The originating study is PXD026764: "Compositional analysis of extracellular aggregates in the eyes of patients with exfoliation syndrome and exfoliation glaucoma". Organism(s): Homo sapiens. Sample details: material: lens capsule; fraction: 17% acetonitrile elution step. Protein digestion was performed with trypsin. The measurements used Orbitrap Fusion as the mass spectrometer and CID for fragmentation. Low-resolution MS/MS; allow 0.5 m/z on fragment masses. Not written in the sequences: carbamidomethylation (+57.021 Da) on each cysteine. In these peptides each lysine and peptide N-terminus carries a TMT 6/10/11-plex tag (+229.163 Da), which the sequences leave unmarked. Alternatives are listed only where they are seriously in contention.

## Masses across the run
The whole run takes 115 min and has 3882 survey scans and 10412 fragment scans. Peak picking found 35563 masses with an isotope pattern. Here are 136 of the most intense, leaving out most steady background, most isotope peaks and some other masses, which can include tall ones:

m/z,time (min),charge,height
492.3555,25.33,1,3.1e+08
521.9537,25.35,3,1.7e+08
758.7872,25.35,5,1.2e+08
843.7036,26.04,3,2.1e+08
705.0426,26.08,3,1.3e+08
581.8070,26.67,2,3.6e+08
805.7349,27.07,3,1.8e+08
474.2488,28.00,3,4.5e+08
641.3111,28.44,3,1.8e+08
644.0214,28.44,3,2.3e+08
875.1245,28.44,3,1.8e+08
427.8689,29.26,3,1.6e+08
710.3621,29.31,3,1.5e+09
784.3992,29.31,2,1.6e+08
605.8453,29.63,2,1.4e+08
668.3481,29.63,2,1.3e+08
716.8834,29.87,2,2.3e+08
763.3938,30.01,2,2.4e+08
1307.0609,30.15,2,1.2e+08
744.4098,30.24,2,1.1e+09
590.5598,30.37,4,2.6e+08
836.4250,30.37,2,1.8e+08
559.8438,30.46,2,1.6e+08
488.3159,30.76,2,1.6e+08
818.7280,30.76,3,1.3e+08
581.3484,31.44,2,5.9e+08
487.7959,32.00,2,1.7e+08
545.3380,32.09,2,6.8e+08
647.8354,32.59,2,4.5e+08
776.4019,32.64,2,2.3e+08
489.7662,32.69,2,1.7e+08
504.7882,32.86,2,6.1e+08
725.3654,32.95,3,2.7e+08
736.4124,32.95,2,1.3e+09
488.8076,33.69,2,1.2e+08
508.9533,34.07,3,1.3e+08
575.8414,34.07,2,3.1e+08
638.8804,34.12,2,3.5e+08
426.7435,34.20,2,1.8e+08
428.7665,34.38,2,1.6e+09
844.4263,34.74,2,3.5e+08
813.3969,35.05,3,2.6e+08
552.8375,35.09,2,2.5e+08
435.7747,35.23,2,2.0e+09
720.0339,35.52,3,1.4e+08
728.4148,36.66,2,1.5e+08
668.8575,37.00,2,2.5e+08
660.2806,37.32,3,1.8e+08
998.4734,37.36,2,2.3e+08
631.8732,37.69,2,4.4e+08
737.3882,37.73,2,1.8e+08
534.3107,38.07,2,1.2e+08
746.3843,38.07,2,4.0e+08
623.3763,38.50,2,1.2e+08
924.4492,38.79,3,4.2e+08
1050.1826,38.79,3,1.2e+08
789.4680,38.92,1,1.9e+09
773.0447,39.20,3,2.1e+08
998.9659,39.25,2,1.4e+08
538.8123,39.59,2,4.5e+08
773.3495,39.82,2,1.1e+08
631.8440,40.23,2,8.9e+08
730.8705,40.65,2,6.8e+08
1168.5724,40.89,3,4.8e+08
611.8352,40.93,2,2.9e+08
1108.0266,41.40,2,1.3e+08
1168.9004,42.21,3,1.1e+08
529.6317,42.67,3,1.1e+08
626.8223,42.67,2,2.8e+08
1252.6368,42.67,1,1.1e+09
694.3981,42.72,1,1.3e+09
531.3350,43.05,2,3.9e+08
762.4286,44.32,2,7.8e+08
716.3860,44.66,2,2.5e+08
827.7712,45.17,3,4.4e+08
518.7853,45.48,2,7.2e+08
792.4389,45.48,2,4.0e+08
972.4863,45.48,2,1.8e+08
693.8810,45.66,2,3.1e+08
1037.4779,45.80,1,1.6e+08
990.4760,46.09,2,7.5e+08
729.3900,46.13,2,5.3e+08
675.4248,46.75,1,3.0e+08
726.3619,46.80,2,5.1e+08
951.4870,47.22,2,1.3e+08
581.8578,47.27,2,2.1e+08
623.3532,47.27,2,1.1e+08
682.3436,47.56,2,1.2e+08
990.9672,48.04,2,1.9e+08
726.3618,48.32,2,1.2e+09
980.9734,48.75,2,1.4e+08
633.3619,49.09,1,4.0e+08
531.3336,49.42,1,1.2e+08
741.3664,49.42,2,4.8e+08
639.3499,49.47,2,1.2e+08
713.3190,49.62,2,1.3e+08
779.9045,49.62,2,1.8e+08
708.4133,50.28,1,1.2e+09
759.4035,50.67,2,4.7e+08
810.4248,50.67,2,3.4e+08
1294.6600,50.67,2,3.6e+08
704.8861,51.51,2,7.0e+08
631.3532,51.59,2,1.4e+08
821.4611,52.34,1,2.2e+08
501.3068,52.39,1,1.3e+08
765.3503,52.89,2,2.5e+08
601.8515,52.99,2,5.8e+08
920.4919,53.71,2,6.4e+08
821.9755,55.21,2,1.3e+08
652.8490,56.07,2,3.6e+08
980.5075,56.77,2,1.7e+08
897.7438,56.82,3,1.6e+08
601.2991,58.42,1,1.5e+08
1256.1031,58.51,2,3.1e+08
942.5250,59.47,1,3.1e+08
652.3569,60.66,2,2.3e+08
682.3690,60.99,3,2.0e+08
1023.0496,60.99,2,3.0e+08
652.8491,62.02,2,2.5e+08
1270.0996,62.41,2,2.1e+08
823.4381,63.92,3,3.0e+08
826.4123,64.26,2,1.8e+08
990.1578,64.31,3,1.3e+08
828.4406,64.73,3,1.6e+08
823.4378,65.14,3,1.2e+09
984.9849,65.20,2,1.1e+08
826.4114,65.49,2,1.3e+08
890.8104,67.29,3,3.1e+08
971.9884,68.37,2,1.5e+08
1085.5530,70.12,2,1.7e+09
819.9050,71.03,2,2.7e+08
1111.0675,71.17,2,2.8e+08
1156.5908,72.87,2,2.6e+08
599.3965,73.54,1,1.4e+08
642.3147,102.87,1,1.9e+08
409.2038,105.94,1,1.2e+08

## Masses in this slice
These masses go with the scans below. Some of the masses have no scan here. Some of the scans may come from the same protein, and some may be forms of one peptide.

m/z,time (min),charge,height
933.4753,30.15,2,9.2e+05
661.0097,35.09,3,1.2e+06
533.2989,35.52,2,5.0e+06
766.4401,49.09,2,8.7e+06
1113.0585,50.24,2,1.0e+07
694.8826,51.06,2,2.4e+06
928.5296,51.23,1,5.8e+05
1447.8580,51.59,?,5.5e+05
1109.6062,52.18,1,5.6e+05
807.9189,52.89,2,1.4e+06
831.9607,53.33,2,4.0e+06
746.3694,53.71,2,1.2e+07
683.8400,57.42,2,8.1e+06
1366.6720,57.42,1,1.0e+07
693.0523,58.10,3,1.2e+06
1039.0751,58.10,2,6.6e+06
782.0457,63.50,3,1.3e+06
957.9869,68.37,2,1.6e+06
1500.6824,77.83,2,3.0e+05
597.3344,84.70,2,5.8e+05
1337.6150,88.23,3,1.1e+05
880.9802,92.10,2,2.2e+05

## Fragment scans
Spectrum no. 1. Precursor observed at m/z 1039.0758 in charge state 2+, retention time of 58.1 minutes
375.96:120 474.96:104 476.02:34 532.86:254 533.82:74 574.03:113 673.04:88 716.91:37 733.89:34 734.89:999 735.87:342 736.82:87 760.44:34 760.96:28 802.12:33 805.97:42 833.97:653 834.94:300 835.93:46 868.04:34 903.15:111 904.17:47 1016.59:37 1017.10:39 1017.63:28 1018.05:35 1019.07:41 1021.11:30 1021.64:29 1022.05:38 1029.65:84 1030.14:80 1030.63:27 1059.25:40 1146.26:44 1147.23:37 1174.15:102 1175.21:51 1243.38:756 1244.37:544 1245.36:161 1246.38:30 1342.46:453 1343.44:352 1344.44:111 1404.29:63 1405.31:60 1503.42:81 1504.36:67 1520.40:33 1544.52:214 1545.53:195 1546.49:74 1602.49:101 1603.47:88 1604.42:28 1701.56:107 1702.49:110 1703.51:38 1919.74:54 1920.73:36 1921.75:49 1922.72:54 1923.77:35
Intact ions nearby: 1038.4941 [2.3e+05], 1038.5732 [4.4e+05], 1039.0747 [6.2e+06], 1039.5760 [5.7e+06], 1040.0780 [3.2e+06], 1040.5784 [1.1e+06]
What each peak is: y1 (375.96), y2 (474.96), y2 iso1 (476.02), b3 (532.86), b3 iso1 (533.82), y3 (574.03), y4 (673.04), b5-H2O (716.91), b5 (734.89), b5 iso1 (735.87), y5 (802.12), a6 (805.97), b6 (833.97), b6 iso1 (834.94), y6 or a7 (903.15), p-H2O^2+ (1029.65), y8 (1059.25), b10 (1174.15), b10 iso1 (1175.21), y10 (1243.38), y10 iso1 (1244.37), y11 (1342.46), y11 iso1 (1343.44), b12 (1404.29), b12 iso1 (1405.31), b13 (1503.42), b13 iso1 (1504.36), y13 (1544.52), y13 iso1 (1545.53), b14 (1602.49), b14 iso1 (1603.47), b15 (1701.56), b15 iso1 (1702.49)
Shortlist:
* TSDSDVPSGVTEVVVK (confident)

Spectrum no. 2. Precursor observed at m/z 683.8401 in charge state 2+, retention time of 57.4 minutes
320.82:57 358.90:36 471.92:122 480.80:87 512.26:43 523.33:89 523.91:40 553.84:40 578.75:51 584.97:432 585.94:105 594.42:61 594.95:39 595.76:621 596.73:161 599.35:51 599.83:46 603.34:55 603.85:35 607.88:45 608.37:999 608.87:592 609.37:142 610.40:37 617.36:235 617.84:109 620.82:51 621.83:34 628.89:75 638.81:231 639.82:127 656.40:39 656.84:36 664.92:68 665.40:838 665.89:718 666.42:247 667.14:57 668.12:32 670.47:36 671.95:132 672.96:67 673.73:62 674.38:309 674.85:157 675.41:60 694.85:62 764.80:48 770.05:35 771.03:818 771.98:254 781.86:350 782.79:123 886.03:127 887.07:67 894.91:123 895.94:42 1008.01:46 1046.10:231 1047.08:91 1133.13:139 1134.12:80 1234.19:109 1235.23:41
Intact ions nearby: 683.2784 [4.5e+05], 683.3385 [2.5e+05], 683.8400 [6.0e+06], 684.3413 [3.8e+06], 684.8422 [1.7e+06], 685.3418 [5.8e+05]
What each peak is: y3 (320.82), b1 (358.90), b2 (471.92), y4 (480.80), y5-NH3 (578.75), b3 (584.97), b3 iso1 (585.94), y5 (595.76), y5 iso1 (596.73), b4 (671.95), b4 iso1 (672.96), p-H2O^2+ (674.38), y6 (694.85), y7-NH3 (764.80), b5 (771.03), b5 iso1 (771.98), y7 (781.86), y7 iso1 (782.79), b6 (886.03), b6 iso1 (887.07), y8 (894.91), y8 iso1 (895.94), y9 (1008.01), b7 (1046.10), b7 iso1 (1047.08), b8 (1133.13), b8 iso1 (1134.12), b9 (1234.19), b9 iso1 (1235.23)
Shortlist:
* EILSVDCSTN (confident)

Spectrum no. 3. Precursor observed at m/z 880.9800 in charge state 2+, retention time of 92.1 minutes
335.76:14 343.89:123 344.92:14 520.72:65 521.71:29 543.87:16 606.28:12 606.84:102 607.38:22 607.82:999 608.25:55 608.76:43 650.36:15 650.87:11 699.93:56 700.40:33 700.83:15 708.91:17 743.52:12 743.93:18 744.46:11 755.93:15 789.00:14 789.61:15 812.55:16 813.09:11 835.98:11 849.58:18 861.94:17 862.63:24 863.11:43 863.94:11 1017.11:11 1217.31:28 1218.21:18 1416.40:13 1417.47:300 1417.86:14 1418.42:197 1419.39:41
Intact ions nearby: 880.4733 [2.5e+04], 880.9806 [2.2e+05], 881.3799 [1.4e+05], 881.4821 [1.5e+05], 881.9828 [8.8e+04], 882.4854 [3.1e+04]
What each peak is: -
Shortlist: no peptide assigned

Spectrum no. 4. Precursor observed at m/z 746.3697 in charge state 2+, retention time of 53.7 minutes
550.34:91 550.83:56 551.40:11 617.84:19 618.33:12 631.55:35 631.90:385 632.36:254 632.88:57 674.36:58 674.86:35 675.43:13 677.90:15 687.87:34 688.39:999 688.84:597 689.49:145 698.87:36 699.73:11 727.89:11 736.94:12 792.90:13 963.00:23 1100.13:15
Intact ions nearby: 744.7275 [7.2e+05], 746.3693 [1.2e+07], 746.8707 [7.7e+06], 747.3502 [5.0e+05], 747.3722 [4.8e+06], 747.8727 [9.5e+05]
What each peak is: b7^2+ (550.34), b8^2+ (631.90), b9^2+ (688.39), b4 (698.87), b4 iso1 (699.73), b6 (963.00), b7 (1100.13)
Shortlist:
* EPQDTYHYLP (fairly confident)

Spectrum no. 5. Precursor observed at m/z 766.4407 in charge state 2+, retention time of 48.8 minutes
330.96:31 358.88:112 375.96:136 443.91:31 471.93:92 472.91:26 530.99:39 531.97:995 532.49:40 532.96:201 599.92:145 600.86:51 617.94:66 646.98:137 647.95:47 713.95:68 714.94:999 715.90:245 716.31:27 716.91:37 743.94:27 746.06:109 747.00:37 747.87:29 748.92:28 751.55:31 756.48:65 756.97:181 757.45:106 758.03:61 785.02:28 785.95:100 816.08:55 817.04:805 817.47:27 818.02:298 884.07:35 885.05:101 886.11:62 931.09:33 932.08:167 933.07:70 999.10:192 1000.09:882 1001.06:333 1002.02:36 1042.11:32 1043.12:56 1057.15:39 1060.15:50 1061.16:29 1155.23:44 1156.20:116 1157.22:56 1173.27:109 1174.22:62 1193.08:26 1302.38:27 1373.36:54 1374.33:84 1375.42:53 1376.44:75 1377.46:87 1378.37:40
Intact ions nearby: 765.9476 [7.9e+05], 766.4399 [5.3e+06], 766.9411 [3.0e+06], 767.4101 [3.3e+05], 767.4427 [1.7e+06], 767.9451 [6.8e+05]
What each peak is: a1 (330.96), b1 or y1-NH3 (358.88), y1 (375.96), a2 (443.91), b2 (471.93), b2 iso1 (472.91), y3 (531.97), b3 (599.92), b3 iso1 (600.86), y4 (646.98), y4 iso1 (647.95), b4 (714.94), b4 iso1 (715.90), y5 (746.06), y5 iso1 (747.00), p-H2O^2+ (756.97), b5 (785.95), y6 (817.04), b6 (885.05), b6 iso1 (886.11), y7 (932.08), y7 iso1 (933.07), b7 (1000.09), b7 iso1 (1001.06), y8-NH3 (1043.12), b8 (1057.15), y8 (1060.15), y8 iso1 (1061.16), y9-H2O (1155.23), b9 (1156.20), b9 iso1 (1157.22), y9 (1173.27), y9 iso1 (1174.22)
Shortlist:
* EIQN(deam)AVN(deam)GVK (fairly confident)

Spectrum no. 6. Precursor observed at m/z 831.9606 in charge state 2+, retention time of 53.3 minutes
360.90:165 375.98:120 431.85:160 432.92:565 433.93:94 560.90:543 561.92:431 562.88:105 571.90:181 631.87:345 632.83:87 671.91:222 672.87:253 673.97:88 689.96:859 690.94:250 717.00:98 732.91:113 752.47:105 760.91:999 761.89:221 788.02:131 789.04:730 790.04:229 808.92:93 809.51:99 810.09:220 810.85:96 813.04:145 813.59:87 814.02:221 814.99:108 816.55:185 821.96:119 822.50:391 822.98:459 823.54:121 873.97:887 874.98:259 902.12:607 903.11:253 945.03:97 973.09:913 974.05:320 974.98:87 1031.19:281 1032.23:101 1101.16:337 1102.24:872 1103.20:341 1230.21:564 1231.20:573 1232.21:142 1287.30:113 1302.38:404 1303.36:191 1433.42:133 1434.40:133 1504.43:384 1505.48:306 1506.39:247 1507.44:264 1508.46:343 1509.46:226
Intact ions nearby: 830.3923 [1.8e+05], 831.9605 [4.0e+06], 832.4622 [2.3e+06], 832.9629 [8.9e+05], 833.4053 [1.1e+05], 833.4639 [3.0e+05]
What each peak is: b1 (360.90), y1 (375.98), b2 (431.85), y2 (432.92), y2 iso1 (433.93), b3 (560.90), b4 (631.87), b4 iso1 (632.83), y4-H2O (671.91), y4 (689.96), y4 iso1 (690.94), b5 (760.91), b5 iso1 (761.89), y5 (789.04), y5 iso1 (790.04), p-H2O^2+ (822.98), b6 (873.97), b6 iso1 (874.98), y6 (902.12), y6 iso1 (903.11), b7 (973.09), b7 iso1 (974.05), y7 (1031.19), y7 iso1 (1032.23), b8 (1101.16), y8 (1102.24), y8 iso1 (1103.20), b9 (1230.21), y9 (1231.20), y9 iso1 (1232.21), b10 (1287.30), y10 (1302.38), y10 iso1 (1303.36)
Shortlist:
* MAEAELVQEGK (confident)

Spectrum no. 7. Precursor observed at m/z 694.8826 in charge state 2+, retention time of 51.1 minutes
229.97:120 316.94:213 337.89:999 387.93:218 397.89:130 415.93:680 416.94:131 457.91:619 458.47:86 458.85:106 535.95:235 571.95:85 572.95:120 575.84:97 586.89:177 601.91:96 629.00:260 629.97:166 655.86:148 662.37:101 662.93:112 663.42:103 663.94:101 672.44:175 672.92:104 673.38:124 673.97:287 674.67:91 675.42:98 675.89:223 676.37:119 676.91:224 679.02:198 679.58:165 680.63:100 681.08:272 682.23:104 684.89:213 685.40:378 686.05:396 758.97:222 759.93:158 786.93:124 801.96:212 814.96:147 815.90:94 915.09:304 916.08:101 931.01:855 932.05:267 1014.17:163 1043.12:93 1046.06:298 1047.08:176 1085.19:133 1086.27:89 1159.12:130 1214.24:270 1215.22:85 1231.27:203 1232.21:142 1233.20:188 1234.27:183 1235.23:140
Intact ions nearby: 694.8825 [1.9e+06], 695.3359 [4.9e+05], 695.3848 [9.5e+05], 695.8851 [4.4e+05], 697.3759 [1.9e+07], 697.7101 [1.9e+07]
What each peak is: b2 (457.91), b3 (586.89), y5 (601.91), b4-H2O (655.86), b4 (673.97), p-H2O^2+ (685.40), y7 (801.96), b6 (915.09), b6 iso1 (916.08), y8 (931.01), y8 iso1 (932.05), b7 (1014.17), y9 (1046.06), y9 iso1 (1047.08), b8 (1085.19), b8 iso1 (1086.27), b9 (1214.24), b9 iso1 (1215.22)
Shortlist:
* LDESLQVAER (confident)

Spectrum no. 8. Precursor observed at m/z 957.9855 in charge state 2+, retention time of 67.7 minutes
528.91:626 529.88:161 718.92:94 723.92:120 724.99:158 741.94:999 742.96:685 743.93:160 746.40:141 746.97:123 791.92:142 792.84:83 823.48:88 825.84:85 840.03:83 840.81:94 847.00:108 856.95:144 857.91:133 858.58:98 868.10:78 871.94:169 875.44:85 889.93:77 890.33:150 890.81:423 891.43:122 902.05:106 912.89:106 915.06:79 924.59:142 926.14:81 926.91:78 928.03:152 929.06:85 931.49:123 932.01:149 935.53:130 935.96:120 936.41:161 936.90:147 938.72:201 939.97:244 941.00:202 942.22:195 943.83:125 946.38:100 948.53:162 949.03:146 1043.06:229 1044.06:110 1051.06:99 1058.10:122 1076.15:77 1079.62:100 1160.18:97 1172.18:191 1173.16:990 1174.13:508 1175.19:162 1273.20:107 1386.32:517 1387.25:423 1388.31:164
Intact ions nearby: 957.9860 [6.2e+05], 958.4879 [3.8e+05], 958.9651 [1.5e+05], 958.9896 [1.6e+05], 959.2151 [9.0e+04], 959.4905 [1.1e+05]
What each peak is: b3 (528.91), b3 iso1 (529.88), y5-H2O (723.92), b5-H2O or y5-NH3 (724.99), y5 (741.94), y6-NH3 (840.03), y6 (856.95), p-H2O^2+ (948.53), y8 (1043.06), y8 iso1 (1044.06), b8 (1058.10), y9 (1172.18), b9 (1173.16), b9 iso1 (1174.13), y10 (1273.20), y11 (1386.32), y11 iso1 (1387.25)
Shortlist:
* LAN(deam)LTQ(deam)GEDQYYLR (fairly confident)

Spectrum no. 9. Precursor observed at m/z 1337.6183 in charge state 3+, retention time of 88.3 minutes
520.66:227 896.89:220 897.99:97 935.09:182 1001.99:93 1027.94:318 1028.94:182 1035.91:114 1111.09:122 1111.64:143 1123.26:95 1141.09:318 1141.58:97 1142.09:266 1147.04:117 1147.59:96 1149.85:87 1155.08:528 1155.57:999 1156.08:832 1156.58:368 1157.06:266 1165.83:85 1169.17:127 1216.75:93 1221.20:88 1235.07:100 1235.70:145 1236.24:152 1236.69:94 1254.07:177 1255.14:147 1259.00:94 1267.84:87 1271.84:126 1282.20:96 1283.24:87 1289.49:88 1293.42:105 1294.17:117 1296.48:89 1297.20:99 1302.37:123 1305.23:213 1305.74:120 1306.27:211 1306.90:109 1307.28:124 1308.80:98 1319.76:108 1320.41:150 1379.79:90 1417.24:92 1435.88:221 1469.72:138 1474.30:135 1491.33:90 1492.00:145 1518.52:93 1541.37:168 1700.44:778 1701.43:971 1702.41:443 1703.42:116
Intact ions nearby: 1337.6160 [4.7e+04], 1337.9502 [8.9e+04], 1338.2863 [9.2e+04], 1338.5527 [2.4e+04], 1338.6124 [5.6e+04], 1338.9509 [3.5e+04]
What each peak is: y7 (896.89), y7 iso1 (897.99), b6 (935.09), y16^2+ (1001.99), y8 (1027.94), y8 iso1 (1028.94), b18^2+ (1111.09), b8 (1123.26), y9 (1141.09), y19^2+ (1155.57), y20^2+ (1235.70), y10-H2O (1236.24), b21^2+ (1297.20), y11 (1417.24), b24^2+ (1491.33), b13 (1700.44), b13 iso1 (1701.43)
Shortlist:
* DTVNLYTSSGCLCPPLNVNEEYIIMGYEDEER with an M+1 precursor (fairly confident)

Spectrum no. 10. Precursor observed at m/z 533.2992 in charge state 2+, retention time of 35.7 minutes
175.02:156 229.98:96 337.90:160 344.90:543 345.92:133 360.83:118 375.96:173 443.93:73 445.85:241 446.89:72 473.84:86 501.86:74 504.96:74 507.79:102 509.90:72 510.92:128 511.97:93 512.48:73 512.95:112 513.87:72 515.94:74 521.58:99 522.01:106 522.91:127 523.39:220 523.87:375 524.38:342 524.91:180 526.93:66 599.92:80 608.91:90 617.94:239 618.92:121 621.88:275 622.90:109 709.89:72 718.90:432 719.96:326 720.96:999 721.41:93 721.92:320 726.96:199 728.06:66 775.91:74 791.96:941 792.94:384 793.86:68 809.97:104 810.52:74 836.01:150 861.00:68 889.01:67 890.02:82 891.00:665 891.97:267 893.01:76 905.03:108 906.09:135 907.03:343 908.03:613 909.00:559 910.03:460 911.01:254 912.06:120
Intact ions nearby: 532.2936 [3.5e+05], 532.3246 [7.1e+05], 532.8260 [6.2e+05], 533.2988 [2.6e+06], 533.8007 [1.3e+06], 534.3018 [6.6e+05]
What each peak is: y3 or b1 (344.90), y6^2+ (360.83), y4 (443.93), b2 (507.79), p-H2O^2+ (523.87), b3 (621.88), b3 iso1 (622.90), y6 or b4 (720.96), b5 (791.96), b5 iso1 (792.94), b6 (891.00), b6 iso1 (891.97)
Shortlist:
* DYNVAVR (fairly confident)

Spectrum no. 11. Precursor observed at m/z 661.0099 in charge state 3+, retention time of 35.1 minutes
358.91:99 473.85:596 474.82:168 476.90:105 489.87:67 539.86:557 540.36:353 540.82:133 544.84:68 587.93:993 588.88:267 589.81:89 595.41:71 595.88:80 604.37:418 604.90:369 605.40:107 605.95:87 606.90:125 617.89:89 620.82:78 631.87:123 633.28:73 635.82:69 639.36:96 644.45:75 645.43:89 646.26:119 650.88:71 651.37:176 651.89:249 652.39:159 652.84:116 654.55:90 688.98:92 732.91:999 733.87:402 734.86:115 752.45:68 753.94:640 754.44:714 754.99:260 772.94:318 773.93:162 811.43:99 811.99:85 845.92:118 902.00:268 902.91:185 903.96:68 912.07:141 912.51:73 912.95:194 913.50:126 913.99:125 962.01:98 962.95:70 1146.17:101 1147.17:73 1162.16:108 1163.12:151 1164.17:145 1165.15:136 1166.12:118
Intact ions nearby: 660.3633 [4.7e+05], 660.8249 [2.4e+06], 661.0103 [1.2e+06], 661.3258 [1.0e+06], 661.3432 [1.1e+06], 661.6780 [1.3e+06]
What each peak is: b1 (358.91), b2 (473.85), b2 iso1 (474.82), y2 (476.90), y6^2+ (489.87), y7^2+ (539.86), b3 (544.84), y8-H2O^2+ (595.41), y8^2+ (604.37), b9^2+ (644.45), b11^2+ (752.45), y11^2+ (754.44), b5 (772.94), b5 iso1 (773.93), y12^2+ (811.99), b6 (902.00), b6 iso1 (902.91)
Shortlist:
* EDALN(deam)ETRESETK (fairly confident)

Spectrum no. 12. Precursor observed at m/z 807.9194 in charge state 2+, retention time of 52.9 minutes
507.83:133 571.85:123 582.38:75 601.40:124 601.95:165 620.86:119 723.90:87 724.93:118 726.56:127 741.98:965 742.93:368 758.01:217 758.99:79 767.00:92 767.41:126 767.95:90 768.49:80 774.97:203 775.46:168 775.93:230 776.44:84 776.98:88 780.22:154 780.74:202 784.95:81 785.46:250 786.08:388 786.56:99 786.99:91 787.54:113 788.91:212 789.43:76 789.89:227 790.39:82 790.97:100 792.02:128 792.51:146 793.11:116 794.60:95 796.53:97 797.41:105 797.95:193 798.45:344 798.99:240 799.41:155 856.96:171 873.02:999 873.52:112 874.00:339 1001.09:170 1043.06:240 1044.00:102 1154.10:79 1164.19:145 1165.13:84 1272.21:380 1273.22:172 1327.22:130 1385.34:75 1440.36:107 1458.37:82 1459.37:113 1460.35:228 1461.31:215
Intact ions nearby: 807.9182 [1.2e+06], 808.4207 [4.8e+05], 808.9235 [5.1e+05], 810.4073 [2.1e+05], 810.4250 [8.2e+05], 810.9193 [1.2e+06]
Compared with scan 8, the neutral mass is about 300.13 Da lighter. Shared peaks include scan 8's y5, y6 and y8. Shifted by that mass: that scan's b8 to 758.01 (b5 here), b9 to 873.02 (b6 here).
What each peak is: y5 (741.98), y5 iso1 (742.93), b5 (758.01), b5 iso1 (758.99), p-H2O^2+ (798.45), y6 (856.96), b6 (873.02), b7 (1001.09), y8 (1043.06), y8 iso1 (1044.00), y9-NH3 (1154.10), b8 (1164.19), b8 iso1 (1165.13), y10 (1272.21), y10 iso1 (1273.22), b9 (1327.22), b10 (1440.36)
Shortlist:
* LTQGEDQYYLR (confident)

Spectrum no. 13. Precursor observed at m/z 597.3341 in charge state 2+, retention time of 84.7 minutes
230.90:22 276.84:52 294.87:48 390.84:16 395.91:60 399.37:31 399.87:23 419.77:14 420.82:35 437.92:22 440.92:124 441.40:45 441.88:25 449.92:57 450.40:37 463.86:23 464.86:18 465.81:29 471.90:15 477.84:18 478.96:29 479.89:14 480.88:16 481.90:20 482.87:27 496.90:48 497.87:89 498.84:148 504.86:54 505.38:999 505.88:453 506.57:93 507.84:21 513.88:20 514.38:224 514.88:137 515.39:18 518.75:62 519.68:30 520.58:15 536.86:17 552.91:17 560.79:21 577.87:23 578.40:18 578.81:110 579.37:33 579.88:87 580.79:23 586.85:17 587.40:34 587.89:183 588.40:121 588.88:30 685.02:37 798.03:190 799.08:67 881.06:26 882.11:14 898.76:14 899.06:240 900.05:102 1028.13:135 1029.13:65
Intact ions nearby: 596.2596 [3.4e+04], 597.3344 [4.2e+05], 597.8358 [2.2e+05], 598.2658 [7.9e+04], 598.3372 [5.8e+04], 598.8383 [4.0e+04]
What each peak is: -
Shortlist: unknown

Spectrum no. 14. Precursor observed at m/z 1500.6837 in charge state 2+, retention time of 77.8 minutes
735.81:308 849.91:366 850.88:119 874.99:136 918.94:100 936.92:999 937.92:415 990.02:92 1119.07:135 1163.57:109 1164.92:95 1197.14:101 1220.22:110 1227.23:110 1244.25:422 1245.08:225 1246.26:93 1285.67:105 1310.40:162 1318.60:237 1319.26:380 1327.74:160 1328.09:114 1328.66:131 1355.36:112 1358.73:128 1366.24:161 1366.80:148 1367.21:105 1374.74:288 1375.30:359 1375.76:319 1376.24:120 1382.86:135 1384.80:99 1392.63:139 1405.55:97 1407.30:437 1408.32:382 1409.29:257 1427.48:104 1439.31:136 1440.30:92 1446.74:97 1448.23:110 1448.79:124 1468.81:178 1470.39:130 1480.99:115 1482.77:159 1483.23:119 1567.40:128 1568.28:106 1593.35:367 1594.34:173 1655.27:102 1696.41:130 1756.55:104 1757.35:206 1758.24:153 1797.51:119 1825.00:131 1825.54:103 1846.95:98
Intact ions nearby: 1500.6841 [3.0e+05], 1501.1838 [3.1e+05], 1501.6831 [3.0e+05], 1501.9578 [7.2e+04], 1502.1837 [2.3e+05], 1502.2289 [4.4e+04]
What each peak is: b5 (849.91), b5 iso1 (850.88), y8 (874.99), b6-H2O (918.94), b6 (936.92), b6 iso1 (937.92), y9 (990.02), b9-NH3 (1227.23), b9 (1244.25), b9 iso1 (1245.08), y12 (1319.26), b10 (1407.30), b10 iso1 (1408.32), b11 (1567.40), b11 iso1 (1568.28), y14 (1593.35), y14 iso1 (1594.34), y15 (1756.55)
Shortlist:
* CCSVNSPPLYCNSEIDAEINTLQS (leaning)

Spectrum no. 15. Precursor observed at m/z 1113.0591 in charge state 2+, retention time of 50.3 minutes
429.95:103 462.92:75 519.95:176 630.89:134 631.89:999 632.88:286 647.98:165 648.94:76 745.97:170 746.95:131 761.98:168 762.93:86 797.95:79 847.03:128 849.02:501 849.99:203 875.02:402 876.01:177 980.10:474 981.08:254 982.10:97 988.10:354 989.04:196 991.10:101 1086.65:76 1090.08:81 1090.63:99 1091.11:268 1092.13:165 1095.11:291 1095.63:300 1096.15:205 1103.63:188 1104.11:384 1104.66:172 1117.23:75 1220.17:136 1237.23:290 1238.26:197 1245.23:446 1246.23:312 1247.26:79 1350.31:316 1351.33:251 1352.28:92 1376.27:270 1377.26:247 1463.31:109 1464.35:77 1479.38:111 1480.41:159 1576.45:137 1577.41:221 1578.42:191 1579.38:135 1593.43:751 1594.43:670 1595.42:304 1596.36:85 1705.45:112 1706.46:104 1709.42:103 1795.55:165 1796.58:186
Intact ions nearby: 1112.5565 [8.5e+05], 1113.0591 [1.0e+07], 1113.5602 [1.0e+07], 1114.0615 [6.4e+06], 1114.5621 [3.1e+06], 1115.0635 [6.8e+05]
What each peak is: b2 (429.95), y2 (462.92), y3 (519.95), b4 (631.89), b4 iso1 (632.88), y4 (647.98), y4 iso1 (648.94), b5 (745.97), y5 (761.98), y5 iso1 (762.93), a6 (847.03), y6 (849.02), y6 iso1 (849.99), b6 (875.02), b6 iso1 (876.01), y7 (980.10), y7 iso1 (981.08), b7 (988.10), b7 iso1 (989.04), y8-H2O (1091.11), p-H2O^2+ (1104.11), y9-NH3 (1220.17), y9 (1237.23), y9 iso1 (1238.26), b9 (1245.23), b9 iso1 (1246.23), y10 (1350.31), y10 iso1 (1351.33), b10 (1376.27), b10 iso1 (1377.26), b11 (1463.31), b11 iso1 (1464.35), y11 (1479.38), y12-NH3 (1576.45), b12 (1577.41), b12 iso1 (1578.42), y12 (1593.43), y12 iso1 (1594.43), b13 (1705.45), b13 iso1 (1706.46), y14 (1795.55), y14 iso1 (1796.58)
Shortlist:
* TVSDNELQEMSNQGSK (confident)

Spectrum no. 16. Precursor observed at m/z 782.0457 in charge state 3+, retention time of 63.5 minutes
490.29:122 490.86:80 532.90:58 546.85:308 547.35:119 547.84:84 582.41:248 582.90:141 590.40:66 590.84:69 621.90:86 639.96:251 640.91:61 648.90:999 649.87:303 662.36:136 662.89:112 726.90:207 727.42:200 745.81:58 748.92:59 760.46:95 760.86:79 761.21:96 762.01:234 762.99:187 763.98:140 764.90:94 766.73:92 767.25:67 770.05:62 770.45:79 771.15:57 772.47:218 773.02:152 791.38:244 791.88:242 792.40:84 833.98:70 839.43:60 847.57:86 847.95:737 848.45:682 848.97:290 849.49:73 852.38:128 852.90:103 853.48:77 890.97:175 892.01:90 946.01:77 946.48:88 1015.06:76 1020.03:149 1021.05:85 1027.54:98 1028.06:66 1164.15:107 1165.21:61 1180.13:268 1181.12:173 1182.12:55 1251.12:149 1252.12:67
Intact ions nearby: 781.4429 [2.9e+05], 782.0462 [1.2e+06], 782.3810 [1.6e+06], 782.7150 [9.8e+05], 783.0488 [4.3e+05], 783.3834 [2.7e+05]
What each peak is: b6^2+ (490.29), b7^2+ (546.85), b8^2+ (582.41), y9^2+ (590.40), b3-H2O (621.90), b3 (639.96), b3 iso1 (640.91), y5 (648.90), y5 iso1 (649.87), b9^2+ (662.36), b10^2+ (726.90), y6 (762.01), b11^2+ (791.38), b12^2+ (847.95), y14^2+ (852.90), y7 (890.97), y7 iso1 (892.01), b14^2+ (946.48), y8 (1020.03), y8 iso1 (1021.05), b15^2+ (1027.54), b8 (1164.15), b8 iso1 (1165.21), y9 (1180.13), y9 iso1 (1181.12), y10 (1251.12), y10 iso1 (1252.12)
Shortlist:
* HSWPENLACEELPVYDR (confident)

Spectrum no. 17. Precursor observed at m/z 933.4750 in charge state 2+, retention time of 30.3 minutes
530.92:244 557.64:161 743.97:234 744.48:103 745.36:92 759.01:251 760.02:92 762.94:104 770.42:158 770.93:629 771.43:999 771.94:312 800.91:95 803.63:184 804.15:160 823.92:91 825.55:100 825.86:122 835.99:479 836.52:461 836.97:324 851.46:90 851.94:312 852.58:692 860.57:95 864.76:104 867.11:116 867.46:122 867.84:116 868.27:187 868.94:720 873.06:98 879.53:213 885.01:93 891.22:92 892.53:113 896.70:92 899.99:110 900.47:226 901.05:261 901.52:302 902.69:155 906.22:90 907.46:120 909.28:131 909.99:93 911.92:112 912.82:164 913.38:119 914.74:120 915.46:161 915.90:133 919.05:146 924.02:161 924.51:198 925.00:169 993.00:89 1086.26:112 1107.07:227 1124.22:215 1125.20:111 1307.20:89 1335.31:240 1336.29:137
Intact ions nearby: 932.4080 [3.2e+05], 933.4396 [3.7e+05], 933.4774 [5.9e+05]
What each peak is: -
Shortlist: unidentified

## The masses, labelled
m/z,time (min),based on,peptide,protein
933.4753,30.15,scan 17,no label,-
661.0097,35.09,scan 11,EDALN(deam)ETRESETK,CLU
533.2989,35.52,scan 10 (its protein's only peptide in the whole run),DYNVAVR,PRSS35 (rests on one peptide)
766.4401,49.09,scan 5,EIQN(deam)AVN(deam)GVK,CLU
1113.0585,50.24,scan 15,TVSDNELQEMSNQGSK,CLU
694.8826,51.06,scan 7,LDESLQVAER,CLU
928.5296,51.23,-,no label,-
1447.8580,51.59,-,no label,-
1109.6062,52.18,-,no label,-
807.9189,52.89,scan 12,LTQGEDQYYLR,CLU
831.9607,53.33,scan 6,MAEAELVQEGK,"CASP14, a contaminant"
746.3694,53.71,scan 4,EPQDTYHYLP,CLU
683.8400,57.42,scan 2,EILSVDCSTN,CLU
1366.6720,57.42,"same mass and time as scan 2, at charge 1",EILSVDCSTN,CLU
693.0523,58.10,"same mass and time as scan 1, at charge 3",TSDSDVPSGVTEVVVK,CLU
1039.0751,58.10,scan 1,TSDSDVPSGVTEVVVK,CLU
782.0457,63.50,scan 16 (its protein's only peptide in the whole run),HSWPENLACEELPVYDR,FRZB (rests on one peptide)
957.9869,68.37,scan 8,LAN(deam)LTQ(deam)GEDQYYLR,CLU
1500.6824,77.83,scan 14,CCSVNSPPLYCNSEIDAEINTLQS (uncertain),"GC of Bos taurus, a contaminant, if the peptide is right"
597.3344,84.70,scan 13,no label,-
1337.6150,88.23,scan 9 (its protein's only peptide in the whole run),DTVNLYTSSGCLCPPLNVNEEYIIMGYEDEER with an M+1 precursor,FRZB (rests on one peptide)
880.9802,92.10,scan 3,no label,-

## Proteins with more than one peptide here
- Scans 1, 2, 4, 5, 7, 8, 11, 12 and 15: 9 peptides of Clusterin (CLU, P10909). These scans cover residues 25-40, 45-54, 82-94, 199-208, 307-316, 327-336, 372-385 and 393-408 of its 449 residues.
- Scans 9 and 16: 2 peptides of Secreted frizzled-related protein 3 (FRZB, Q92765). These scans cover residues 128-144 and 233-264 of its 325 residues.